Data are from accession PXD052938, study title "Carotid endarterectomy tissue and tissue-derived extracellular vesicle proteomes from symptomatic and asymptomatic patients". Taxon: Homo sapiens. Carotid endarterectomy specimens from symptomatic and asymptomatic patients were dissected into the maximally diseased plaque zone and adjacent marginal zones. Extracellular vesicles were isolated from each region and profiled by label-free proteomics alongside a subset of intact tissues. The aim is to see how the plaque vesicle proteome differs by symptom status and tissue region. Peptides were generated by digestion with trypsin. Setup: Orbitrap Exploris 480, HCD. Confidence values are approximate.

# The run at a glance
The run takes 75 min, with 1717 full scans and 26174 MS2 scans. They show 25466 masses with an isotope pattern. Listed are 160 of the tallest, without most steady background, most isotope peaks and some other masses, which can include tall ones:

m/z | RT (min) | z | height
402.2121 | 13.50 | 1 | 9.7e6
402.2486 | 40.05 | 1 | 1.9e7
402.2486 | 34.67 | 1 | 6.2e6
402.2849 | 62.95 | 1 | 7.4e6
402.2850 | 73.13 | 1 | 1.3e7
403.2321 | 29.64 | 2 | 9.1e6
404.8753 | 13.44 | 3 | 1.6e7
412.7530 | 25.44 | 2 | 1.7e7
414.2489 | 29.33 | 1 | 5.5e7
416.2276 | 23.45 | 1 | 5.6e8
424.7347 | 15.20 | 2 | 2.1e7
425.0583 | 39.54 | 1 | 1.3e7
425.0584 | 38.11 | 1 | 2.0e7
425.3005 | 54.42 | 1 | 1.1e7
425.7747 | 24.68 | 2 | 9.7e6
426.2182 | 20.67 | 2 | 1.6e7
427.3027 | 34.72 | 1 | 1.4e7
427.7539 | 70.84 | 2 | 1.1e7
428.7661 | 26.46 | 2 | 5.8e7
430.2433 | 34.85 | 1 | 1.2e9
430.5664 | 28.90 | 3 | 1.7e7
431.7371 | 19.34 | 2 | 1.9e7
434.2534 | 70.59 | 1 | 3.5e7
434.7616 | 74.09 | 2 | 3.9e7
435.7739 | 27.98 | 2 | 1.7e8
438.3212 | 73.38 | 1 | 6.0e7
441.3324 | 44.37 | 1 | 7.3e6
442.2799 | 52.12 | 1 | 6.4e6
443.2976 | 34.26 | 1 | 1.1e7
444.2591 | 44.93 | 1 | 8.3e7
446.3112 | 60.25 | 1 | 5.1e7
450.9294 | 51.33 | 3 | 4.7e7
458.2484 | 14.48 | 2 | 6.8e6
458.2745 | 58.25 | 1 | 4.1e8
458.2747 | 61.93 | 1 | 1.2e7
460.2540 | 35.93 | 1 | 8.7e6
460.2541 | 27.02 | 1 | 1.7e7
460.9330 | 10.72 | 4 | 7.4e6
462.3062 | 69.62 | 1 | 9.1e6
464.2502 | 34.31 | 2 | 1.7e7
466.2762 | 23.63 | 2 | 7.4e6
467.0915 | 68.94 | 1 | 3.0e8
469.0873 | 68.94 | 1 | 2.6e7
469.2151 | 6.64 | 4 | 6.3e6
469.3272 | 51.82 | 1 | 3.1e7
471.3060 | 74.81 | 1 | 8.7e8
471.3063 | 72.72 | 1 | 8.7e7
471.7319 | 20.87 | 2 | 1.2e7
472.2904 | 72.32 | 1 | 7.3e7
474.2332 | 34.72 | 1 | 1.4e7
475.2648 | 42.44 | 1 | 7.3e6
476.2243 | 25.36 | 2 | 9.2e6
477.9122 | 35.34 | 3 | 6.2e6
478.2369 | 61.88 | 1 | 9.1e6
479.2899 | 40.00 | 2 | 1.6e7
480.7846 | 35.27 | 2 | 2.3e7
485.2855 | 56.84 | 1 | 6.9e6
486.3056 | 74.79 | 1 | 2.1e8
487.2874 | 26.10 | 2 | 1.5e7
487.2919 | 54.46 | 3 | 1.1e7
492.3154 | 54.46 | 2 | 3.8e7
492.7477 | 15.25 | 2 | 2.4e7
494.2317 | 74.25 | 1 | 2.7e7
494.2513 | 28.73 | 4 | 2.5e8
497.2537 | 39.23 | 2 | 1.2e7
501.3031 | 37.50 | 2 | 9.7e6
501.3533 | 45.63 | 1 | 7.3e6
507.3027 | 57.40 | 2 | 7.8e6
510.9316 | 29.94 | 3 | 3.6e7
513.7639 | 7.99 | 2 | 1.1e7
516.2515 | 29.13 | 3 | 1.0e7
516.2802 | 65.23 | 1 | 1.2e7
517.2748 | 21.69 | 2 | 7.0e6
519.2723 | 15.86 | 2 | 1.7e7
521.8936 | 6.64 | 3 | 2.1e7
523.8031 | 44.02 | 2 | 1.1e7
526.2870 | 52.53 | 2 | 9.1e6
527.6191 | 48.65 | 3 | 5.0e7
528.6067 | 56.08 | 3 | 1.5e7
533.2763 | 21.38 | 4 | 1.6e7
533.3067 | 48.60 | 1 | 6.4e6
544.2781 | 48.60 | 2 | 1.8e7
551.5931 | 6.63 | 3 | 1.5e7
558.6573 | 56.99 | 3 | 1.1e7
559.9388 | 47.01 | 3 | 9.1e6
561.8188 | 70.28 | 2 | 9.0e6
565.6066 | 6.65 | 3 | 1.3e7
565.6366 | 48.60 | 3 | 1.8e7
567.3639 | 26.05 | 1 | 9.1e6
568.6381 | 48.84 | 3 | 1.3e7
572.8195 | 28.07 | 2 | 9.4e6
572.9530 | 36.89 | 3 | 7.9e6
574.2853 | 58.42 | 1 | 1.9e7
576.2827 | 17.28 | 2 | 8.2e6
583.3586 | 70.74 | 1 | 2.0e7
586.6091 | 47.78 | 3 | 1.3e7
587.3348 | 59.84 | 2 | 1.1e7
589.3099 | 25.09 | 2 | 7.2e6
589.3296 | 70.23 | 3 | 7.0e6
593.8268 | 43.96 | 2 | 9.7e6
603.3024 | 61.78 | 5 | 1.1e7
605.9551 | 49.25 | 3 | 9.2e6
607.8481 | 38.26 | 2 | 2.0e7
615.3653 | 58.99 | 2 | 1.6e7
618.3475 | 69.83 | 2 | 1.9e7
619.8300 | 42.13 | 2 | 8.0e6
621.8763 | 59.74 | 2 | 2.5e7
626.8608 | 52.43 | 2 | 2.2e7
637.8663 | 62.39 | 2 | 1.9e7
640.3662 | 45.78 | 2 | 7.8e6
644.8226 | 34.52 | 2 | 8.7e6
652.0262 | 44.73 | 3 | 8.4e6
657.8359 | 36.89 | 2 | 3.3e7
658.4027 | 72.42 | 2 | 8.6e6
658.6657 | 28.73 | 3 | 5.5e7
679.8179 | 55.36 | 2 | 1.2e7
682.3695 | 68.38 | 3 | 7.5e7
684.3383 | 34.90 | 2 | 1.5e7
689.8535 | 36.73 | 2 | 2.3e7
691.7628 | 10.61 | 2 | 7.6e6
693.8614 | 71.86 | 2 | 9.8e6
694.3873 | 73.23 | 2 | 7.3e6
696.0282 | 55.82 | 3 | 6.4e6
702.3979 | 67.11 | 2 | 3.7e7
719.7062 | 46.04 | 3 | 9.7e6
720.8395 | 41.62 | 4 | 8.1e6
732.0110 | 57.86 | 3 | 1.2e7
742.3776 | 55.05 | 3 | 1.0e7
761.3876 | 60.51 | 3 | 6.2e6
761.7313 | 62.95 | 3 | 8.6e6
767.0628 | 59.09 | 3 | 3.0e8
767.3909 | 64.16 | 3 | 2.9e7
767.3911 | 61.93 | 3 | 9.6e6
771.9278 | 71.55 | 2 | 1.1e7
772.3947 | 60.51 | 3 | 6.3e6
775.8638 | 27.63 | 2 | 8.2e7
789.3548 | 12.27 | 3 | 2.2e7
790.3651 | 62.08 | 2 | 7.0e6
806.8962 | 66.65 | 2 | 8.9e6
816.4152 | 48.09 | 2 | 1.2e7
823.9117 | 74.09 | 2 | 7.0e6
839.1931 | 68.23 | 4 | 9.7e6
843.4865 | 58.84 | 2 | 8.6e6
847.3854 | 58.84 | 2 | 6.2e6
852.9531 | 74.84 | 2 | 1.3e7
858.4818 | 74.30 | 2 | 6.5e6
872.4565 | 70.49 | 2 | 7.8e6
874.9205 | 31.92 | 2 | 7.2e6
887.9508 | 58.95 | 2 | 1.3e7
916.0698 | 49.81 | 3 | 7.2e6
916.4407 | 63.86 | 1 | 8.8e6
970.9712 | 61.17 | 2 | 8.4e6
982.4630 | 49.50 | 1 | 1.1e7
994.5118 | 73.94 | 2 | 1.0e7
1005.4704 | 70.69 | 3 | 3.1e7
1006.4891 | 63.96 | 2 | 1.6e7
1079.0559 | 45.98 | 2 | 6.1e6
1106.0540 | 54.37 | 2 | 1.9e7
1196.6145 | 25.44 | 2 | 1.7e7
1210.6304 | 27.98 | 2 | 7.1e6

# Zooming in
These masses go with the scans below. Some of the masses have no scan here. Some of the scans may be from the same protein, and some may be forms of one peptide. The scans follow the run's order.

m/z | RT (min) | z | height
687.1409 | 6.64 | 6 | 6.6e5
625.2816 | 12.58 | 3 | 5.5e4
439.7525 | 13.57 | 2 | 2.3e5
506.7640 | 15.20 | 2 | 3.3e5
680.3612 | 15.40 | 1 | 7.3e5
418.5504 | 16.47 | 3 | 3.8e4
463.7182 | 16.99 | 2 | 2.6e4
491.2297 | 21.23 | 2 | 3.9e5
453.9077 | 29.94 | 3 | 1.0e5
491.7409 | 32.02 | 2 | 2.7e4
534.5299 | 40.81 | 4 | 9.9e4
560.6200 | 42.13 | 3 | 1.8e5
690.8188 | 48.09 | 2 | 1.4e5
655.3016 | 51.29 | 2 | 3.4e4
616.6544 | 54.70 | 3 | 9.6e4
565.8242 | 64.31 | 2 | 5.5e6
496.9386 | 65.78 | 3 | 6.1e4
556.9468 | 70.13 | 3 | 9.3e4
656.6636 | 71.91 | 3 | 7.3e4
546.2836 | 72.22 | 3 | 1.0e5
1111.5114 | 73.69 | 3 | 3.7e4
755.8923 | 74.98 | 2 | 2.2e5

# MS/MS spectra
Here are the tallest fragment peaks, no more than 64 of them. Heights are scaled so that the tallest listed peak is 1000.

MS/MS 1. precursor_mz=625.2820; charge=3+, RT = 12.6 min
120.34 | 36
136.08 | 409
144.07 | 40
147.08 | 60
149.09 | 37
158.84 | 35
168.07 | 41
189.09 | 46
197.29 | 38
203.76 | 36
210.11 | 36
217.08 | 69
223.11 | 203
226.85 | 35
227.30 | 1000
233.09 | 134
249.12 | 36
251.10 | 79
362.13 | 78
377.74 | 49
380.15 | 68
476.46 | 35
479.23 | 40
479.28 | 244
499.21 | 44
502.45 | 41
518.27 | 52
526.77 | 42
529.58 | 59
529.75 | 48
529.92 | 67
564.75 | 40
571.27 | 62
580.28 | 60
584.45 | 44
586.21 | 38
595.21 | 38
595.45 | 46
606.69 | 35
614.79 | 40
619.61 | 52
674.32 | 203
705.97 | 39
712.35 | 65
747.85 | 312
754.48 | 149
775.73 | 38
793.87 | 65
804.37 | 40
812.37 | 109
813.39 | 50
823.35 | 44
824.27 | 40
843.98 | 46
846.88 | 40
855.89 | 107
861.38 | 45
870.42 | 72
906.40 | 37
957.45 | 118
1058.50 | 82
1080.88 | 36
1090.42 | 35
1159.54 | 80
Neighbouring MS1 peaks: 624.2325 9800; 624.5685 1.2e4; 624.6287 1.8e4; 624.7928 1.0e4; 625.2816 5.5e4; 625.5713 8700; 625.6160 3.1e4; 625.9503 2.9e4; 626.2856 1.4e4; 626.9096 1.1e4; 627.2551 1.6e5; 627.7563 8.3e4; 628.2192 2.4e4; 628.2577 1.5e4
Sequence: YSEFTSTTSGTGHNQTR - 0.99
From: Adhesion G protein-coupled receptor E5 (ADGRE5, P48960)
Peak identities: immonium Y at 136.08, y(14)^2 at 747.85, a(2) at 223.11, y(13)^2 at 674.32, b(2)-H2O at 233.09, y(9) at 957.45, y(15)^2 at 812.37, y(16)^2 at 855.89, y(10) at 1058.50, y(11) at 1159.54, b(2) at 251.10, b(3)-H2O at 362.13, y(8) at 870.42, internal SE at 217.08, b(3) at 380.15, y(6) at 712.35, y(11)-H2O^2 at 571.27, y(11)^2 at 580.28, precursor-NH3^3 at 619.61, y(4) at 518.27, y(7) at 813.39, y(10)^2 at 529.75, internal TS at 189.09, y(9)^2 at 479.23, y(12)-H2O^2 at 614.79, y(16)-H2O^2 at 846.88, internal FT at 249.12

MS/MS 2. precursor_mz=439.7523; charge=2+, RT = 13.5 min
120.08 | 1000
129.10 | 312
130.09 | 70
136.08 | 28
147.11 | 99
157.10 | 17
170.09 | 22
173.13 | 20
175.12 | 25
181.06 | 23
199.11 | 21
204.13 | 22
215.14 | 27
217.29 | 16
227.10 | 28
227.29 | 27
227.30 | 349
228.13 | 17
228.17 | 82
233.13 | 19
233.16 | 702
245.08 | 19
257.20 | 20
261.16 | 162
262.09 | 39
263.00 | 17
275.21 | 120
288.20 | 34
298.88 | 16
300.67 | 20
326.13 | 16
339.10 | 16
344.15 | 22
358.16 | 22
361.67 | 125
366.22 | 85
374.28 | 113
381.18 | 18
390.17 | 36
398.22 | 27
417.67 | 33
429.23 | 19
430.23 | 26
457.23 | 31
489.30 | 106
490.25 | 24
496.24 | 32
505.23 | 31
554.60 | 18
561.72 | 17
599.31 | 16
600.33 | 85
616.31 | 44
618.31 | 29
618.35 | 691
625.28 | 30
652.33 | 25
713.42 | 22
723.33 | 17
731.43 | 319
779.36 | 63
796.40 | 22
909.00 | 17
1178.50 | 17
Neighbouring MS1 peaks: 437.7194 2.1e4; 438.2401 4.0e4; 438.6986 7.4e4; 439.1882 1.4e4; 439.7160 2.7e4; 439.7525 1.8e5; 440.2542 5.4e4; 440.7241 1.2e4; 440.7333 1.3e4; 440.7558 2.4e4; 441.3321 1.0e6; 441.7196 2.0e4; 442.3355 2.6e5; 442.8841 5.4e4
Sequence: FLEDVKK - 0.99
From: Alpha-1-antitrypsin (SERPINA1, P01009)
Peak identities: immonium F at 120.08, a(2) at 233.16, y(5) at 618.35, y(6) at 731.43, y(1)-H2O at 129.10, b(2) at 261.16, y(2) at 275.21, y(3) at 374.28, y(4) at 489.30, y(1) at 147.11, y(6)^2 at 366.22, y(5)-H2O at 600.33, internal VK at 228.17, y(1)-NH3 at 130.09, b(4) at 505.23, internal LEDV at 457.23, y(6)-H2O at 713.42, internal EDV at 344.15, internal LED at 358.16, y(5)-H2O^2 at 300.67, y(2)-H2O at 257.20, internal ED at 245.08, internal EDV-H2O at 326.13

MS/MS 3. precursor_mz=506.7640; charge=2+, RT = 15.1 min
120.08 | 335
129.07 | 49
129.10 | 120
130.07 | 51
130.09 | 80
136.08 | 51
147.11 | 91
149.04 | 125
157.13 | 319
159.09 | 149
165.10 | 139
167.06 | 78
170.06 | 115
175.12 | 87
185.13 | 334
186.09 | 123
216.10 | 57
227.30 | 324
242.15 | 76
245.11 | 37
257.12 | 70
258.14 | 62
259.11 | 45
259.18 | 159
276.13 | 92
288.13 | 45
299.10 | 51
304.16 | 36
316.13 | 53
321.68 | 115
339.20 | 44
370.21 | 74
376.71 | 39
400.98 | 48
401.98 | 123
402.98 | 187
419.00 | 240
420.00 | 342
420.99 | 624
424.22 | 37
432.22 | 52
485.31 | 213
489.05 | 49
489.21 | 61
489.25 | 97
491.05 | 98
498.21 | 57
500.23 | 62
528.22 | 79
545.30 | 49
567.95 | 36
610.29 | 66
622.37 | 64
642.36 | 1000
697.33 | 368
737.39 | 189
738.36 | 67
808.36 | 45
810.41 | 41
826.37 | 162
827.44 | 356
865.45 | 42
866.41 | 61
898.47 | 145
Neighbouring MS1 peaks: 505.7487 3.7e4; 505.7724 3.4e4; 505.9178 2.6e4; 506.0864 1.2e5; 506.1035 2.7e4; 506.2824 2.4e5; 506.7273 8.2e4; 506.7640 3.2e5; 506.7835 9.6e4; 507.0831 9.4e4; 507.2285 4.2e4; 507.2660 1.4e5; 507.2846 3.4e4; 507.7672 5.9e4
Sequence: FQDHPLQK - 0.99
From: Band 3 anion transport protein (SLC4A1, P02730)
Peak identities: immonium F at 120.08, y(4) at 485.31, y(6) at 737.39, y(1)-H2O at 129.10, b(2) at 276.13, y(1) at 147.11, y(1)-NH3 at 130.09, b(4) at 528.22, b(6) at 738.36, y(5) at 622.37, y(2)-NH3 at 258.14, a(4) at 500.23, b(7) at 866.41, b(2)-NH3 at 259.11, y(7) at 865.45, y(7)-H2O^2 at 424.22

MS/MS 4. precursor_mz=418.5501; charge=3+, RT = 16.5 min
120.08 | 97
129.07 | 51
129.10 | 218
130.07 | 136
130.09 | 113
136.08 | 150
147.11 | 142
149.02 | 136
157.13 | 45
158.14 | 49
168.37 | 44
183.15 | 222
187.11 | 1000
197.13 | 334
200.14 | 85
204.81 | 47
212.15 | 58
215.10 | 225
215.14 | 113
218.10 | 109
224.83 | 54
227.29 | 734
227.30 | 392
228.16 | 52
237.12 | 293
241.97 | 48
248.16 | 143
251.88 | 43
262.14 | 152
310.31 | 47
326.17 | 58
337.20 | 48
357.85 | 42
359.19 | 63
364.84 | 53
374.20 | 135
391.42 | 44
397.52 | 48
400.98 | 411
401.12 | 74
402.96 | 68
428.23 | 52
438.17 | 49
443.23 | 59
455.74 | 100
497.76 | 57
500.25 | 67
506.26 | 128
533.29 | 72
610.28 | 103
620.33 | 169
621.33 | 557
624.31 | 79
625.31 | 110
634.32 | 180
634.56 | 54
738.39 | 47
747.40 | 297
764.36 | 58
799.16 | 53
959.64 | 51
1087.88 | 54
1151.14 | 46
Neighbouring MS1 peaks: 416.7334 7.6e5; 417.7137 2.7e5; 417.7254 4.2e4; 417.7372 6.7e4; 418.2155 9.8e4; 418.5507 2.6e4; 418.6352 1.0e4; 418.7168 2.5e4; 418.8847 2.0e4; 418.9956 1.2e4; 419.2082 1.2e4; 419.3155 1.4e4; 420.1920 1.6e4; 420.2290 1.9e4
Sequence: EITYIN(+0.98)RDTK - 0.95
From: Secreted frizzled-related protein 2 (SFRP2, Q96HF1)
Peak identities: y(6) at 747.40, y(1)-H2O at 129.10, y(5) at 634.32, b(5) at 620.33, immonium Y at 136.08, y(2) at 248.16, y(1) at 147.11, y(6)^2 at 374.20, y(8)^2 at 506.26, a(2) at 215.14, y(1)-NH3 at 130.09, y(7)^2 at 455.74, b(3)-H2O at 326.17

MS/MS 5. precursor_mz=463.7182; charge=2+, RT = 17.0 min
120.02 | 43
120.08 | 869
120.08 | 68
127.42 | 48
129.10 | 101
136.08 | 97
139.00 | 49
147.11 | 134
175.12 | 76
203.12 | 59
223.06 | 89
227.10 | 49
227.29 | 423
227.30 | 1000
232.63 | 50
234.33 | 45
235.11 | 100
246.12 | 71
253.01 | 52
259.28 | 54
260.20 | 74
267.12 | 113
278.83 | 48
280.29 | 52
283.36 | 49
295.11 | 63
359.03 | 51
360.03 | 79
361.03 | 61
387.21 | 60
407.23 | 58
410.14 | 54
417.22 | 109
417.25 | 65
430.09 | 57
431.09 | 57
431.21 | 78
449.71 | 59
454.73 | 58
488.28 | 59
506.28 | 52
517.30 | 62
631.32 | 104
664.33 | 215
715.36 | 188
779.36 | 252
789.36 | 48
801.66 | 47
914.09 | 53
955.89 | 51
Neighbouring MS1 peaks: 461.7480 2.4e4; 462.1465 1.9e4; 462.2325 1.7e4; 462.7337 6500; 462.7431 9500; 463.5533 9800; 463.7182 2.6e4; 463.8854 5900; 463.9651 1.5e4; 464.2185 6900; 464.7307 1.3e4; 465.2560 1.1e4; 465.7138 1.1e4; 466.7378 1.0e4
Sequence: FDM(+15.99)EQLK - 0.99
From: Platelet-activating factor acetylhydrolase (PLA2G7, Q13093)
Peak identities: immonium F at 120.08, y(6) at 779.36, y(5) at 664.33, y(6)-CH4SO at 715.36, y(1) at 147.11, y(1)-H2O at 129.10, a(2) at 235.11, y(2) at 260.20, y(4) at 517.30, b(3) at 410.14

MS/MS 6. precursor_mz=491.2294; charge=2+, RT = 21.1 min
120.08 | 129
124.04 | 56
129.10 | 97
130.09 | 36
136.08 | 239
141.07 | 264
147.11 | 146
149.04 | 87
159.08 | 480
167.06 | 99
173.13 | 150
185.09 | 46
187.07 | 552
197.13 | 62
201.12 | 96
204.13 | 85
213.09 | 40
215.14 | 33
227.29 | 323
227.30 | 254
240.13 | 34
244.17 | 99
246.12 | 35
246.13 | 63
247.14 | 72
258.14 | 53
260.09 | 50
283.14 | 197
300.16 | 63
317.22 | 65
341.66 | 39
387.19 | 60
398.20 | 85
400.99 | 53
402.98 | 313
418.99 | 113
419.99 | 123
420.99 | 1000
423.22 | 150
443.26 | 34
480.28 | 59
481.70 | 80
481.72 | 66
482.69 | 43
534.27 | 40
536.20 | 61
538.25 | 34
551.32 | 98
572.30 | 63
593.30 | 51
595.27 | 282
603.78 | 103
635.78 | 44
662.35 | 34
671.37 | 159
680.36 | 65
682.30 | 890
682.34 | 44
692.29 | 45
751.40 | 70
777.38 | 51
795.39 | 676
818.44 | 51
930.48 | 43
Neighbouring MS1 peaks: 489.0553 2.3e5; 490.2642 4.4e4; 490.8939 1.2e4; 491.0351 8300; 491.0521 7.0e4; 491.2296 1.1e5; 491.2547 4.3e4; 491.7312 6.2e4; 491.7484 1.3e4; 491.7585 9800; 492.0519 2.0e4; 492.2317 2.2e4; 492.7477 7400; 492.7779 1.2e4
Sequence: GELSGDFEK - 0.99
From: Annexin A6 (ANXA6, P08133)
Peak identities: y(6) at 682.30, y(7) at 795.39, b(2) at 187.07, a(2) at 159.08, y(5) at 595.27, y(3) at 423.22, internal LS-CO at 173.13, y(1) at 147.11, immonium F at 120.08, y(1)-H2O at 129.10, internal LS at 201.12, y(7)^2 at 398.20, b(3) at 300.16, b(4) at 387.19, y(2)-H2O at 258.14, y(7)-H2O at 777.38, internal SGD at 260.09, y(6)^2 at 341.66, y(1)-NH3 at 130.09, y(4) at 538.25

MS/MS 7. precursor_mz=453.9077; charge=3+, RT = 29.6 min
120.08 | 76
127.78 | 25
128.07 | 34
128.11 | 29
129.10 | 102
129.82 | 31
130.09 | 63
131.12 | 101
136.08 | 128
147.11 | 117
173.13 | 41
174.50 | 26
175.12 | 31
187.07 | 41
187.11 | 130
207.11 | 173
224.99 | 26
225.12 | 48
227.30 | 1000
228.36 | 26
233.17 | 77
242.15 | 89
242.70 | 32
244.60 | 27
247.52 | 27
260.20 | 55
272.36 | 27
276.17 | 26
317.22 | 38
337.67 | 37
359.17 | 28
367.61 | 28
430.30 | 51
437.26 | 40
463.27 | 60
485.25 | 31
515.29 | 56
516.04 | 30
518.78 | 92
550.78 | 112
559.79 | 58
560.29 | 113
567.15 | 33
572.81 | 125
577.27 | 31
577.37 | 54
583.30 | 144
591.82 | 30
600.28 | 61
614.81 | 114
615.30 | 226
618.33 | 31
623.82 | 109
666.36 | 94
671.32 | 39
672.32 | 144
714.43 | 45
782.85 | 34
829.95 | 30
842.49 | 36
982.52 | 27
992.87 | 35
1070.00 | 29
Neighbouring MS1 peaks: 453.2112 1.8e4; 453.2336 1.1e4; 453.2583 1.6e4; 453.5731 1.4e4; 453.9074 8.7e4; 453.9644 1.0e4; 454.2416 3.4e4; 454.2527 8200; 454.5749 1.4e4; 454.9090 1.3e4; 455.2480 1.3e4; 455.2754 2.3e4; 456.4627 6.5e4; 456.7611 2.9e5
Sequence: IQEM(+15.99)QHFLGLK - 0.99
From: Macrophage metalloelastase (MMP12, P39900)
Peak identities: y(10)-NH3^2 at 615.30, y(1) at 147.11, y(10)-H2O^2 at 614.81, y(9)-H2O^2 at 550.78, y(10)^2 at 623.82, y(1)-H2O at 129.10, b(2) at 242.15, immonium F at 120.08, y(1)-NH3 at 130.09, y(9)^2 at 559.79, y(2) at 260.20, y(5) at 577.37, y(4) at 430.30, b(2)-NH3 at 225.12, y(6) at 714.43, y(3) at 317.22, y(7) at 842.49, y(10)-CH4SO^2 at 591.82

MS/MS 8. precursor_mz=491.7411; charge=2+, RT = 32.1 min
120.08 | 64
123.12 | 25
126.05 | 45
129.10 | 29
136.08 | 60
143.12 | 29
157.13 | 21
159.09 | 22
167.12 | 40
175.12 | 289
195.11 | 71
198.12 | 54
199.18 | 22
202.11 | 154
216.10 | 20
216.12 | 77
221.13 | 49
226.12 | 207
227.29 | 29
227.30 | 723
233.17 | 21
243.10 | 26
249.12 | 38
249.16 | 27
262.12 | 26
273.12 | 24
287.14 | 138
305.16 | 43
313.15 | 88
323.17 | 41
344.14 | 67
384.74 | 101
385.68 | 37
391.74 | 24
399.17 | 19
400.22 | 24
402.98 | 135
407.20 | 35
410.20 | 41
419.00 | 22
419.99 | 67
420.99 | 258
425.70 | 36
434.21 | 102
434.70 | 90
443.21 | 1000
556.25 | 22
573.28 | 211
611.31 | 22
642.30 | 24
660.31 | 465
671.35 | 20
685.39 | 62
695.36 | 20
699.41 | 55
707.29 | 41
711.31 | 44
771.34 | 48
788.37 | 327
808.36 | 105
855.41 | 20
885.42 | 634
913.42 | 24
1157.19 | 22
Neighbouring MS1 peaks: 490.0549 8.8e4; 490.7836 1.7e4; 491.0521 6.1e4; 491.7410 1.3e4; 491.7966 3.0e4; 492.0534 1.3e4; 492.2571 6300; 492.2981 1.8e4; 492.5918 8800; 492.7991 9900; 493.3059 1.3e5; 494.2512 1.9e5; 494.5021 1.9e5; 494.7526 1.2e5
Sequence: PPQSPWDR - 0.99
From: Apolipoprotein A-I (APOA1, P02647)
Peak identities: y(7)^2 at 443.21, y(7) at 885.42, y(5) at 660.31, y(6) at 788.37, y(1) at 175.12, y(4) at 573.28, internal PQ at 226.12, y(4)^2 at 287.14, b(7) at 808.36, y(7)-H2O^2 at 434.21, y(7)-NH3^2 at 434.70, internal PQS at 313.15, b(2) at 195.11, internal PQ-CO at 198.12, y(6)-NH3 at 771.34, internal PQSPWD at 711.31, b(3)-H2O at 305.16, b(3) at 323.17, b(4) at 410.20, a(2) at 167.12, y(6)-H2O^2 at 385.68, y(2)-NH3 at 273.12, y(5)-H2O at 642.30, immonium W at 159.09, y(4)-NH3 at 556.25, internal QS at 216.10, internal PWD at 399.17

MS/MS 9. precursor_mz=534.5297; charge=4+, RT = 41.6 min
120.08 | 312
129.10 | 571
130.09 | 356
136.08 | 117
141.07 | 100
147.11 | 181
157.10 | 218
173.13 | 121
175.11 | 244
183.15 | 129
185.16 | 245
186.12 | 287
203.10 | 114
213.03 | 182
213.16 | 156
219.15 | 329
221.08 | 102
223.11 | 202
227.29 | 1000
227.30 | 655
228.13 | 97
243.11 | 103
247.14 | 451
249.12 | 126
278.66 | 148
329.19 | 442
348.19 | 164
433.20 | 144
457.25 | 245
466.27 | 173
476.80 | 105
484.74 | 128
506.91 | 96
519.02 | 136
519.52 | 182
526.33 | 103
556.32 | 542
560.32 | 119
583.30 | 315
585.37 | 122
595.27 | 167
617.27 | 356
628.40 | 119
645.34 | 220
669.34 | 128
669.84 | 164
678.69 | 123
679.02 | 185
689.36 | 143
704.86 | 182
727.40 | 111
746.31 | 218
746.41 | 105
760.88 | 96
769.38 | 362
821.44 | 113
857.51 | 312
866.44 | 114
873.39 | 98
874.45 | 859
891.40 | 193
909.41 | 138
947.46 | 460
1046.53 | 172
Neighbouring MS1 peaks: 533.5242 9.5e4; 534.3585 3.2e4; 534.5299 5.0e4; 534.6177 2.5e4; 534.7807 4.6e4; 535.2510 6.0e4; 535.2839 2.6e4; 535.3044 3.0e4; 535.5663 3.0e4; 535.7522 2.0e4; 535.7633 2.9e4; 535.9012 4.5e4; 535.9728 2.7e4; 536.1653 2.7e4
Sequence: TTGKPIEASIRGELSGDFEK - 0.90
From: Annexin A6 (ANXA6, P08133)
Peak identities: y(16)^2 at 874.45, y(1)-H2O at 129.10, y(14)^2 at 769.38, y(1)-NH3 at 130.09, y(16)^3 at 583.30, immonium F at 120.08, a(2) at 175.11, y(19)^3 13C at 679.02, y(13)^2 at 704.86, y(1) at 147.11, y(5) at 595.27, y(12)^2 13C at 669.84, y(12)^2 at 669.34, y(19)^3 at 678.69, b(2) at 203.10, b(7) at 727.40

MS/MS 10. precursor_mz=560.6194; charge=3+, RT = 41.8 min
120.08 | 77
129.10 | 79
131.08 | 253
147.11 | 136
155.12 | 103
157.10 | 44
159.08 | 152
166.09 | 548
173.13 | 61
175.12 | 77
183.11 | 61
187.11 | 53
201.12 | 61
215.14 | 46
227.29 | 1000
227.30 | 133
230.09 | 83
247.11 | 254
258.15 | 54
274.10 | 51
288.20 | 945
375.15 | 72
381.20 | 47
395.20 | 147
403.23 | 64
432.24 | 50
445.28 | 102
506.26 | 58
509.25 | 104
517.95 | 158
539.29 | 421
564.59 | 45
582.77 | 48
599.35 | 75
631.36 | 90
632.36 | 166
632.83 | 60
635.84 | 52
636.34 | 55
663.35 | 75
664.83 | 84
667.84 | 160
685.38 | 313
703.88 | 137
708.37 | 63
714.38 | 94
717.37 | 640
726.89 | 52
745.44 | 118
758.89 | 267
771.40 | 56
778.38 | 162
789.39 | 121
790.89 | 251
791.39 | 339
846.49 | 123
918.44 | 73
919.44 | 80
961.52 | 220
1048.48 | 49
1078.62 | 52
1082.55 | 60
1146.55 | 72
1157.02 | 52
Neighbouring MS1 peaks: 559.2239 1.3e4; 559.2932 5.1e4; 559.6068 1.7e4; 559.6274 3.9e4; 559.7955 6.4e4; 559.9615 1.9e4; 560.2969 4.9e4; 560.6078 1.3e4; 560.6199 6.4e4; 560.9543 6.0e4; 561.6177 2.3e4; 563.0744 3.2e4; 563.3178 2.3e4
Sequence: VM(+15.99)VSRAEIDM(+15.99)LDIR - 0.99
From: Annexin A4 (ANXA4, P09525)
Peak identities: y(2) at 288.20, y(12)^2 at 717.37, precursor-CH4SO^3 at 539.29, y(13)^2 13C at 791.39, y(12)-CH4SO^2 at 685.38, y(13)-CH4SO^2 at 758.89, b(2) at 247.11, y(13)^2 at 790.89, y(6) at 778.38, y(11)^2 at 667.84, b(7)^2 at 395.20, b(7) at 789.39, b(9)^2 at 509.25, y(6)-CH4SO at 714.38, y(1) at 175.12, y(5) at 663.35, y(5)-CH4SO at 599.35, y(3) at 403.23, y(12)-H2O^2 at 708.37, b(2)-CH4SO at 183.11, y(11)-CH4SO^2 13C at 636.34, y(11)-CH4SO^2 at 635.84, b(10)^2 at 582.77
Further peaks fit a co-eluting peptide: SADTLWGIQK, charge 2, m/z 559.80; its peaks: y(1) at 147.11, b(2) at 159.08, b(3) at 274.10, b(4) at 375.15, y(4) at 445.28, y(5) at 631.36

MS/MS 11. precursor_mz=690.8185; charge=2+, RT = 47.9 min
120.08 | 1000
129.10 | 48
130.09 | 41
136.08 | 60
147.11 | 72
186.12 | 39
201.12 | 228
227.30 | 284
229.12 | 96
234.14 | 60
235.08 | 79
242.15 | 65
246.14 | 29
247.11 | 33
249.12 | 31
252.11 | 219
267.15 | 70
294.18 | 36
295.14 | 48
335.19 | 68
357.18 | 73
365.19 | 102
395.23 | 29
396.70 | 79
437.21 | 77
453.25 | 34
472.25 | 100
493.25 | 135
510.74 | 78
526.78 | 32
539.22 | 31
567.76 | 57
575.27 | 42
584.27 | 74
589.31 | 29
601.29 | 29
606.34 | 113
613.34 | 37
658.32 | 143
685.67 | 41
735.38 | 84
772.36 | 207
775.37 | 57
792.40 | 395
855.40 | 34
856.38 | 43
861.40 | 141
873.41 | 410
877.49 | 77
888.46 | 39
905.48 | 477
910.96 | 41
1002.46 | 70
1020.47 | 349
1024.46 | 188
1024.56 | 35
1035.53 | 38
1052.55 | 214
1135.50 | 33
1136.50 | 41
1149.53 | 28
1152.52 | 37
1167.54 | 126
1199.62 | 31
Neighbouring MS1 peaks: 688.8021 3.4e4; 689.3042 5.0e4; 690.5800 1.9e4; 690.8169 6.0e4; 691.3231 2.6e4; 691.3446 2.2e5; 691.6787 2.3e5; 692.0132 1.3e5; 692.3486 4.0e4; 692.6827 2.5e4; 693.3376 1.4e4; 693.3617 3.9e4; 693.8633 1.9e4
Sequence: DLQYSTDYTFK - 0.99
From: Receptor-type tyrosine-protein phosphatase C (PTPRC, P08575)
Peak identities: immonium F at 120.08, a(2) at 201.12, y(8) at 1024.46, y(7) at 861.40, b(2) at 229.12, b(3) at 357.18, y(1) at 147.11, immonium Y at 136.08, y(9)-H2O^2 at 567.76, y(1)-H2O at 129.10, y(1)-NH3 at 130.09, y(9)-NH3 13C at 1136.50, y(9) at 1152.52, y(2) at 294.18, y(9)-NH3 at 1135.50, y(3) at 395.23
Further peaks fit a co-eluting peptide: NHLQLEGLFFTNGEHTSK, charge 3, m/z 691.34; its peaks: y(2) at 234.14, b(2) at 252.11, y(3) at 335.19, b(3) at 365.19, y(4) at 472.25, b(4) at 493.25, y(5) at 601.29, b(5) at 606.34, y(6) at 658.32, b(6) at 735.38, y(7) at 772.36, b(7) at 792.40, y(8) at 873.41, b(8) at 905.48, y(9) at 1020.47, b(9) at 1052.55, y(10) at 1167.54, b(10) at 1199.62

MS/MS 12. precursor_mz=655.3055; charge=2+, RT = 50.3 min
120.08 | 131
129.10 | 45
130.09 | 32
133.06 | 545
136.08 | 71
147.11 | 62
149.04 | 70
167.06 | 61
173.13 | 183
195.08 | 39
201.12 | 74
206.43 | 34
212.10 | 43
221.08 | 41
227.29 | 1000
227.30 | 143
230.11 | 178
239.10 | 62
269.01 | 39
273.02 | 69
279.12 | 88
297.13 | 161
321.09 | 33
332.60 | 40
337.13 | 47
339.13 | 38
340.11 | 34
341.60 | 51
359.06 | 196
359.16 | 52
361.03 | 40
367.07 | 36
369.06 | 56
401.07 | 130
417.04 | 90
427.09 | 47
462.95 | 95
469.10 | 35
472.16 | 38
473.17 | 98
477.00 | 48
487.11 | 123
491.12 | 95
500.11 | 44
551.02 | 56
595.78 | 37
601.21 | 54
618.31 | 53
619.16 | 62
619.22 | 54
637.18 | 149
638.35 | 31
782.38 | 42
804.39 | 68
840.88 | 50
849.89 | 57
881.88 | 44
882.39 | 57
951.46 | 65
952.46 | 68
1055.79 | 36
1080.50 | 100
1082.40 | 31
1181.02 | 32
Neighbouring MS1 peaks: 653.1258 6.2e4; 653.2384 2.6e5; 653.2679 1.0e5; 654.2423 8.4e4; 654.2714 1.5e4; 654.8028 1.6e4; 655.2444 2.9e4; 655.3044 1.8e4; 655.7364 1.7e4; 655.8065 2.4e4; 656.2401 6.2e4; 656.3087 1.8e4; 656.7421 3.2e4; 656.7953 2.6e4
Sequence: TQEFWDNLEK - 0.85
From: Apolipoprotein A-I (APOA1, P02647)
Peak identities: b(2) at 230.11, immonium F at 120.08, y(8) at 1080.50, y(6) at 804.39, y(7) 13C at 952.46, y(7) at 951.46, y(1) at 147.11, y(5) at 618.31, b(3) at 359.16, y(1)-H2O at 129.10, b(2)-H2O at 212.10, y(9)-H2O^2 at 595.78, y(1)-NH3 at 130.09

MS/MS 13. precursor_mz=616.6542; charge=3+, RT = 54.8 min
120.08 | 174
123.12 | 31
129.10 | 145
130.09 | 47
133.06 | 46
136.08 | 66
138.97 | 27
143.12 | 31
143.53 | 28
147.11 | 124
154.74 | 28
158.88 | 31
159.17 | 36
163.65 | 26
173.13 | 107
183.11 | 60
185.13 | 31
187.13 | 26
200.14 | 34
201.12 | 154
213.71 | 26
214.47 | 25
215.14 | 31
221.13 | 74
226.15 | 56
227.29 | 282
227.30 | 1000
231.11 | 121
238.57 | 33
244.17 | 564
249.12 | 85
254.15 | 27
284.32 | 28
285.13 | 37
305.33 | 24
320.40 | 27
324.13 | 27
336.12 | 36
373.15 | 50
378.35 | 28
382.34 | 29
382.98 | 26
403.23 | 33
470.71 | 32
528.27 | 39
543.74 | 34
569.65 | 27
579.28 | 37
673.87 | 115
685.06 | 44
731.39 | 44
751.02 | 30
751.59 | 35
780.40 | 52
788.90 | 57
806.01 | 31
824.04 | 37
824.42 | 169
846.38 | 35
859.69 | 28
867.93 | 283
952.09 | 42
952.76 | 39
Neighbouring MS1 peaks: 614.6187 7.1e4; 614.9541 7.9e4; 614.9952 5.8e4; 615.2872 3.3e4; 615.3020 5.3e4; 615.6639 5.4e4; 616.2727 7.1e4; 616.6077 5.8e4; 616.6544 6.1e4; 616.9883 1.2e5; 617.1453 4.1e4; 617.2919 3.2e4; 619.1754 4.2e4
Sequence: LSADDIRGIQSLYGDPK - 0.99
From: Macrophage metalloelastase (MMP12, P39900)
Peak identities: y(2) at 244.17, y(16)^2 at 867.93, y(15)^2 at 824.42, b(2) at 201.12, y(1)-H2O at 129.10, y(1) at 147.11, y(12)^2 at 673.87, a(2) at 173.13, immonium Y at 136.08, b(2)-H2O at 183.11, y(14)^2 at 788.90, y(2)-H2O at 226.15, y(1)-NH3 at 130.09, y(13)^2 at 731.39, y(5) at 579.28, internal YGD at 336.12, b(3)-H2O at 254.15

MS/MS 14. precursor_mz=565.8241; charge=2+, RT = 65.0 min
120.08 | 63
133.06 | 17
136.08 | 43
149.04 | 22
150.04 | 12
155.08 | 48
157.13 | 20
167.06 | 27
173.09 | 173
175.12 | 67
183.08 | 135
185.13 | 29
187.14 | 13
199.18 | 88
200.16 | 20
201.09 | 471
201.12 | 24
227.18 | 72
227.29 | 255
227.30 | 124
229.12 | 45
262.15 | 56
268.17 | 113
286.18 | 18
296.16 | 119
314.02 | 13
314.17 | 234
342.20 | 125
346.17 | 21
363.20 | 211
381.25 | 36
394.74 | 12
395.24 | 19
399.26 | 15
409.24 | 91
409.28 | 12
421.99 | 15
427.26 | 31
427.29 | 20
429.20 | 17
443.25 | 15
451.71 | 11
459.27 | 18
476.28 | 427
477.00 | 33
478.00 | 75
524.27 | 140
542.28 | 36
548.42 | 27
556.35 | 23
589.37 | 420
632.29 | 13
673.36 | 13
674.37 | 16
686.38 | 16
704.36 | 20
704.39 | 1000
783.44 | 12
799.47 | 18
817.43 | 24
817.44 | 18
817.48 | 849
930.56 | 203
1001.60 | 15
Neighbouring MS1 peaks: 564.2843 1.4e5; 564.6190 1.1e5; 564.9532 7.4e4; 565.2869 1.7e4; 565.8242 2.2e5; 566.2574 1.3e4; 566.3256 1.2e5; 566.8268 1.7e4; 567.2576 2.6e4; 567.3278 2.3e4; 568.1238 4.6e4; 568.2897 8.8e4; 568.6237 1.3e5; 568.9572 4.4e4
Sequence: EAILDIITSR - 0.99
From: Annexin A6 (ANXA6, P08133)
Peak identities: y(6) at 704.39, y(7) at 817.48, b(2) at 201.09, y(4) at 476.28, y(5) at 589.37, b(3) at 314.17, y(3) at 363.20, y(8) at 930.56, a(2) at 173.09, b(5)-H2O at 524.27, b(2)-H2O at 183.08, internal ILD at 342.20, b(3)-H2O at 296.16, y(7)^2 at 409.24, internal IL-CO at 199.18, internal IL at 227.18, y(1) at 175.12, y(2) at 262.15, internal LD at 229.12, b(5) at 542.28, b(4) at 427.26, internal AI at 185.13, internal LD-CO at 201.12, y(3)-NH3 at 346.17, internal AI-CO at 157.13, y(7)-H2O at 799.47, a(3) at 286.18, y(6)-H2O at 686.38, a(4) at 399.26, y(9) at 1001.60, internal DIIT at 443.25

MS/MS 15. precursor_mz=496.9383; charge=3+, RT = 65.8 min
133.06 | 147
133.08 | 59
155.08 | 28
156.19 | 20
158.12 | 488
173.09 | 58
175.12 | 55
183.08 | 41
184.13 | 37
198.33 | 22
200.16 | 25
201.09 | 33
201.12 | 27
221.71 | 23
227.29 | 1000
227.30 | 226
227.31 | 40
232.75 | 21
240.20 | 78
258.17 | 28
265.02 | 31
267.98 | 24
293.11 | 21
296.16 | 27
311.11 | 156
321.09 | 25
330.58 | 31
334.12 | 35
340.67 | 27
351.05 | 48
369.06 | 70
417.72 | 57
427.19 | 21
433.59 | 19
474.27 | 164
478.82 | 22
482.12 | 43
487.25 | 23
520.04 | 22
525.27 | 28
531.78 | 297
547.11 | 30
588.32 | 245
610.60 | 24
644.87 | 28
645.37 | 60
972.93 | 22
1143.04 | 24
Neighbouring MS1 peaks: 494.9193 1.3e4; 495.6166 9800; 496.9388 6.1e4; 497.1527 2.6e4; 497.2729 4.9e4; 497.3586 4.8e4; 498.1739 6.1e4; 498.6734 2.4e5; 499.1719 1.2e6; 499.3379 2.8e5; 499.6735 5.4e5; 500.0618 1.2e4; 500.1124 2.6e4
Relative to scan 14, the neutral mass is about 358.16 Da heavier. Shared peaks include that scan's b(2) and y(1). Moved by the same mass, divided by the ion's charge: scan 14's y(7)^2 to 588.32 (y(10)^2 here).
Sequence: EAILDIITSRSN(+0.98)R - 0.90
From: Annexin A6 (ANXA6, P08133)
Peak identities: y(9)^2 at 531.78, y(10)^2 at 588.32, y(8)^2 at 474.27, a(2) at 173.09, y(7)^2 at 417.72, y(1) at 175.12, b(2)-H2O at 183.08, b(2) at 201.09, y(11)^2 at 644.87, b(3)-H2O at 296.16

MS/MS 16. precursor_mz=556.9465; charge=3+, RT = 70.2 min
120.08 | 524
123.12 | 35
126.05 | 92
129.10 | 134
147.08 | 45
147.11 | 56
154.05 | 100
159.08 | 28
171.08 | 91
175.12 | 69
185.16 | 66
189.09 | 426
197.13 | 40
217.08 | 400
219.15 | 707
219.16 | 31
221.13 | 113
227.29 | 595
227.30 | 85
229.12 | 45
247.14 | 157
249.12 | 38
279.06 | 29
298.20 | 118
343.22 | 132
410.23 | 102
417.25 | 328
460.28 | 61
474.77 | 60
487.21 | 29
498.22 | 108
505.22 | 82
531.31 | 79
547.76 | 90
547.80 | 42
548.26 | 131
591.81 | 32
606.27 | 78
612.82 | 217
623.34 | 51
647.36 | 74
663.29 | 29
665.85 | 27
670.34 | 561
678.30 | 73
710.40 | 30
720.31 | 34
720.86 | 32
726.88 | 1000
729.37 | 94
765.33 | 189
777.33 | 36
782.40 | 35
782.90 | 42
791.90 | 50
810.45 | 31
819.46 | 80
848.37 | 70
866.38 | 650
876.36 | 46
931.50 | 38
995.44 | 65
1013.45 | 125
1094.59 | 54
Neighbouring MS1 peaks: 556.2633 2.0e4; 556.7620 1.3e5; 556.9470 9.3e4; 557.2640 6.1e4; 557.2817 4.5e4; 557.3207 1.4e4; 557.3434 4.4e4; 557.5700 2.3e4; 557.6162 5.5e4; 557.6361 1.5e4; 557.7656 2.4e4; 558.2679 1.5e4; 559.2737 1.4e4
Sequence: SELDM(+31.99)LDIREIFR - 0.90
From: Annexin A6 (ANXA6, P08133)
Peak identities: y(11)^2 at 726.88, y(10)^2 at 670.34, immonium F at 120.08, a(2) at 189.09, b(2) at 217.08, y(6)^2 at 417.25, y(9)^2 at 612.82, y(8)^2 at 531.31, y(1) at 175.12, y(7)^2 at 474.77, internal LD at 229.12, y(12)-H2O^2 13C at 782.90, y(7)-NH3 at 931.50, y(12)-H2O^2 at 782.40, internal DM(+31.99) at 279.06

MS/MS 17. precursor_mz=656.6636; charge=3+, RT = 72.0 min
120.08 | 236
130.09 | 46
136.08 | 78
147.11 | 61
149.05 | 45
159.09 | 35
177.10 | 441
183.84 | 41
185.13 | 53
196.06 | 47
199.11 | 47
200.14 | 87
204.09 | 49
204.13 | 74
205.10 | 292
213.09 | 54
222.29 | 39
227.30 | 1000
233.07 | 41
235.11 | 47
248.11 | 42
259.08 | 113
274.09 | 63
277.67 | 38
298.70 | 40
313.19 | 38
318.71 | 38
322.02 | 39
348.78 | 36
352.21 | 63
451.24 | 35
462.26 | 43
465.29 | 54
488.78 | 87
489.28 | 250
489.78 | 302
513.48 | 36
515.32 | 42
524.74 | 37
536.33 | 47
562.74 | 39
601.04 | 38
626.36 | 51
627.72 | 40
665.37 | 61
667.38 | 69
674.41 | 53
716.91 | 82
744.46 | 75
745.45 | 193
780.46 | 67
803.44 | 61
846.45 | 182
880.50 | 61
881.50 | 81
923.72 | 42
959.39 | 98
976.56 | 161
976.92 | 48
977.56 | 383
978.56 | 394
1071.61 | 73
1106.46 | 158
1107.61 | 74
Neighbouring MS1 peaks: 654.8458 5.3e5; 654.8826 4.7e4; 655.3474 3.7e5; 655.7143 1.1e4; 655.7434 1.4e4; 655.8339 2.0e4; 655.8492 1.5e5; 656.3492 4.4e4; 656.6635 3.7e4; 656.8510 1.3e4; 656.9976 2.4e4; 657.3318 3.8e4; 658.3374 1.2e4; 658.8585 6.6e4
Sequence: EM(+15.99)SGDVRDAFVAIVQ(+0.98)SVK - 0.85
From: Annexin A6 (ANXA6, P08133)
Peak identities: immonium F at 120.08, y(7) at 745.45, y(16)^2 at 846.45, b(10)-H2O at 1106.46, b(2)-H2O at 259.08, b(9)-H2O at 959.39, y(13)^2 at 716.91, y(12)^2 at 667.38, y(1) at 147.11, b(2)-CH4SO at 213.09, y(6) at 674.41, y(1)-NH3 at 130.09, y(4) at 462.26, b(10)^2 at 562.74

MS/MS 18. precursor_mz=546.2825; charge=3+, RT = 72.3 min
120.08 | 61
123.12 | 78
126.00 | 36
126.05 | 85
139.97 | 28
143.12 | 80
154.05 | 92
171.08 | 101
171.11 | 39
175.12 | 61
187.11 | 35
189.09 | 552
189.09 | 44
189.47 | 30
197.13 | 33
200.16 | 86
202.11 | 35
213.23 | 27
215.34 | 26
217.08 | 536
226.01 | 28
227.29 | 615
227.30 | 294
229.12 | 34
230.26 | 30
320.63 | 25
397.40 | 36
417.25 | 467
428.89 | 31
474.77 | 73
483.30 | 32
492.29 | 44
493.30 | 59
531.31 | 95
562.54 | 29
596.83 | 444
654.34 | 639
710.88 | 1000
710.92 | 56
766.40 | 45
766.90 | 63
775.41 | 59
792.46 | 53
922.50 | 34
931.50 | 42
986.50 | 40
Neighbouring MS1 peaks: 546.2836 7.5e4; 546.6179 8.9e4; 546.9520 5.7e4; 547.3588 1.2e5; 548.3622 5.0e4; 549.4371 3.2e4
Against scan 16, the neutral mass is about 31.99 Da lighter. Recurring here: scan 16's b(2), y(1), y(6)^2, y(7)^2 and y(8)^2. Shifted by that mass, divided by the ion's charge: scan 16's y(9)^2 to 596.83, y(10)^2 to 654.34, y(11)^2 to 710.88.
Sequence: SELDMLDIREIFR - 0.99
From: Annexin A6 (ANXA6, P08133)
Peak identities: y(11)^2 at 710.88, y(10)^2 at 654.34, a(2) at 189.09, b(2) at 217.08, y(6)^2 at 417.25, y(9)^2 at 596.83, y(8)^2 at 531.31, y(7)^2 at 474.77, y(12)-H2O^2 13C at 766.90, immonium F at 120.08, y(1) at 175.12, y(12)^2 at 775.41, y(12)-H2O^2 at 766.40, y(7)-NH3 at 931.50, internal LD at 229.12

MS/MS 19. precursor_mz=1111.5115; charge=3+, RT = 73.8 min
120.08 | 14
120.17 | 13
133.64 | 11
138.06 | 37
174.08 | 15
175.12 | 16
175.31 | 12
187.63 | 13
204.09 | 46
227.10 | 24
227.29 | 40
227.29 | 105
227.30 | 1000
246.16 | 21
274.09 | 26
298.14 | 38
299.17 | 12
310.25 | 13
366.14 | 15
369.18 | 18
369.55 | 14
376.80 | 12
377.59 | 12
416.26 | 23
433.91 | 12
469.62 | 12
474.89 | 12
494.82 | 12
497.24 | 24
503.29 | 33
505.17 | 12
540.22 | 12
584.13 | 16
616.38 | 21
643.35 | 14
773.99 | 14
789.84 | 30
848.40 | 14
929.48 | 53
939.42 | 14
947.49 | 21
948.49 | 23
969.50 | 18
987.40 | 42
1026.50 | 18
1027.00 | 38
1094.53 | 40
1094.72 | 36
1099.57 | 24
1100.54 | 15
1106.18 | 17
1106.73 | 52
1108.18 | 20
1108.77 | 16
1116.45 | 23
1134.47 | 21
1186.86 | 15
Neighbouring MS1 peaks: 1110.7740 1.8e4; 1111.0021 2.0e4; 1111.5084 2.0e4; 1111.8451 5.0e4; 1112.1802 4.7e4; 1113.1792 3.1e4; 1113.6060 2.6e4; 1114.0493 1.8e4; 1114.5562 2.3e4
Sequence: LSGGDDDAAGQFFPEAAQVAYQM(+15.99)W(+15.99)ELSAVAR - 0.40
From: Annexin A6 (ANXA6, P08133), if the peptide is right
Peak identities: y(8)-H2O at 929.48, b(11) at 987.40, y(9) at 1094.53, y(18)^2 13C at 1027.00, y(5) at 503.29, b(12)-H2O at 1116.45, y(8) 13C at 948.49, y(4) at 416.26, y(8) at 947.49, y(6) at 616.38, b(12) at 1134.47, y(2) at 246.16, y(18)^2 at 1026.50, y(1) at 175.12, immonium F at 120.08

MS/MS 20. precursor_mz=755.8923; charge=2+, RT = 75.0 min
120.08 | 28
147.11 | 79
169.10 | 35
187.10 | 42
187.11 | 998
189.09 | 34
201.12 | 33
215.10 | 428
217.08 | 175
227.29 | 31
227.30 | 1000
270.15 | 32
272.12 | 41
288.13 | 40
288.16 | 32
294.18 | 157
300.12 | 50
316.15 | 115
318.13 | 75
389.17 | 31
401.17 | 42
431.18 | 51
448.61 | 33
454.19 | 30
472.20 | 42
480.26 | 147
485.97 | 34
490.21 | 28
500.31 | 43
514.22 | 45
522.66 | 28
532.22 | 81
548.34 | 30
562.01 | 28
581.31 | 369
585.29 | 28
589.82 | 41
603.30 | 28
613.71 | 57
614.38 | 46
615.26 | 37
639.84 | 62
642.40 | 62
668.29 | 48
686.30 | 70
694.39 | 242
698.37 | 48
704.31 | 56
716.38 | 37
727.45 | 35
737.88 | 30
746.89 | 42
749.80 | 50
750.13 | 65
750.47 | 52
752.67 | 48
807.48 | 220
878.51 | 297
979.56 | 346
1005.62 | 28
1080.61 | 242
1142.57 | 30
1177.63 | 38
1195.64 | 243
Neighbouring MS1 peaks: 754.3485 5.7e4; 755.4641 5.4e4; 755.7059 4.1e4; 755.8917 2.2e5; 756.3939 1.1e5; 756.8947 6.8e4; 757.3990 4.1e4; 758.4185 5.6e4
Sequence: DVTDTTALITWFK - 0.99
From: Tenascin (TNC, P24821)
Peak identities: a(2) at 187.11, b(2) at 215.10, y(4) at 581.31, y(8) at 979.56, y(7) at 878.51, y(10) at 1195.64, y(9) at 1080.61, y(5) at 694.39, y(6) at 807.48, internal TD at 217.08, y(2) at 294.18, y(3) at 480.26, b(3) at 316.15, b(5) at 532.22, y(1) at 147.11, internal TDT at 318.13, b(7)-H2O at 686.30, y(11)-H2O^2 at 639.84, b(7) at 704.31, b(4) at 431.18, internal TDT-H2O at 300.12, b(5)-H2O at 514.22, precursor-H2O^2 at 746.89, internal TW at 288.13, y(10)-H2O at 1177.63, b(6)-H2O at 615.26, internal TD-CO at 189.09, internal VT at 201.12, a(3) at 288.16, internal DTTA at 389.17, immonium F at 120.08

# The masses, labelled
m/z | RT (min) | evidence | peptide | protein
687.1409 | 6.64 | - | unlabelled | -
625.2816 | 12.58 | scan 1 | YSEFTSTTSGTGHNQTR | ADGRE5
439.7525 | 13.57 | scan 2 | FLEDVKK | SERPINA1
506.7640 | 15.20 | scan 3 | FQDHPLQK | SLC4A1
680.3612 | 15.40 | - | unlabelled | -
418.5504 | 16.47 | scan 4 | EITYIN(+0.98)RDTK | SFRP2
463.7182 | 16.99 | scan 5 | FDM(+15.99)EQLK | PLA2G7
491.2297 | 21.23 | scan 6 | GELSGDFEK | ANXA6
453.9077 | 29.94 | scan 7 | IQEM(+15.99)QHFLGLK | MMP12
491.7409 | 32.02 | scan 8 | PPQSPWDR | APOA1
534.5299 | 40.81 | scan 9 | TTGKPIEASIRGELSGDFEK | ANXA6
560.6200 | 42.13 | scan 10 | VM(+15.99)VSRAEIDM(+15.99)LDIR | ANXA4
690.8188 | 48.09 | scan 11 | DLQYSTDYTFK | PTPRC
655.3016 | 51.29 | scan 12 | TQEFWDNLEK | APOA1
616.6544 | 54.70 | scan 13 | LSADDIRGIQSLYGDPK | MMP12
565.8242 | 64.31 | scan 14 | EAILDIITSR | ANXA6
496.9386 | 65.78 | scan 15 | EAILDIITSRSN(+0.98)R | ANXA6
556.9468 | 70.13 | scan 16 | SELDM(+31.99)LDIREIFR | ANXA6
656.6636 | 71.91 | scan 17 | EM(+15.99)SGDVRDAFVAIVQ(+0.98)SVK | ANXA6
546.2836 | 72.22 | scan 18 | SELDMLDIREIFR | ANXA6
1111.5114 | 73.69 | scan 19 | LSGGDDDAAGQFFPEAAQVAYQM(+15.99)W(+15.99)ELSAVAR (only a guess) | ANXA6, if the peptide is right
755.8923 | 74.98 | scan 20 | DVTDTTALITWFK | TNC

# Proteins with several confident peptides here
- Scans 6, 9, 14, 15, 16, 17 and 18: 6 peptides of Annexin A6 (ANXA6, P08133). These scans cover residues 41-53, 221-240, 282-294 and 581-598 of its 673 residues. Scan 19 may belong here too.
- Scans 7 and 13: 2 peptides of Macrophage metalloelastase (MMP12, P39900). These scans cover residues 64-74 and 250-266 of its 470 residues.
- Scans 8 and 12: 2 peptides of Apolipoprotein A-I (APOA1, P02647). These scans cover residues 27-34 and 92-101 of its 267 residues.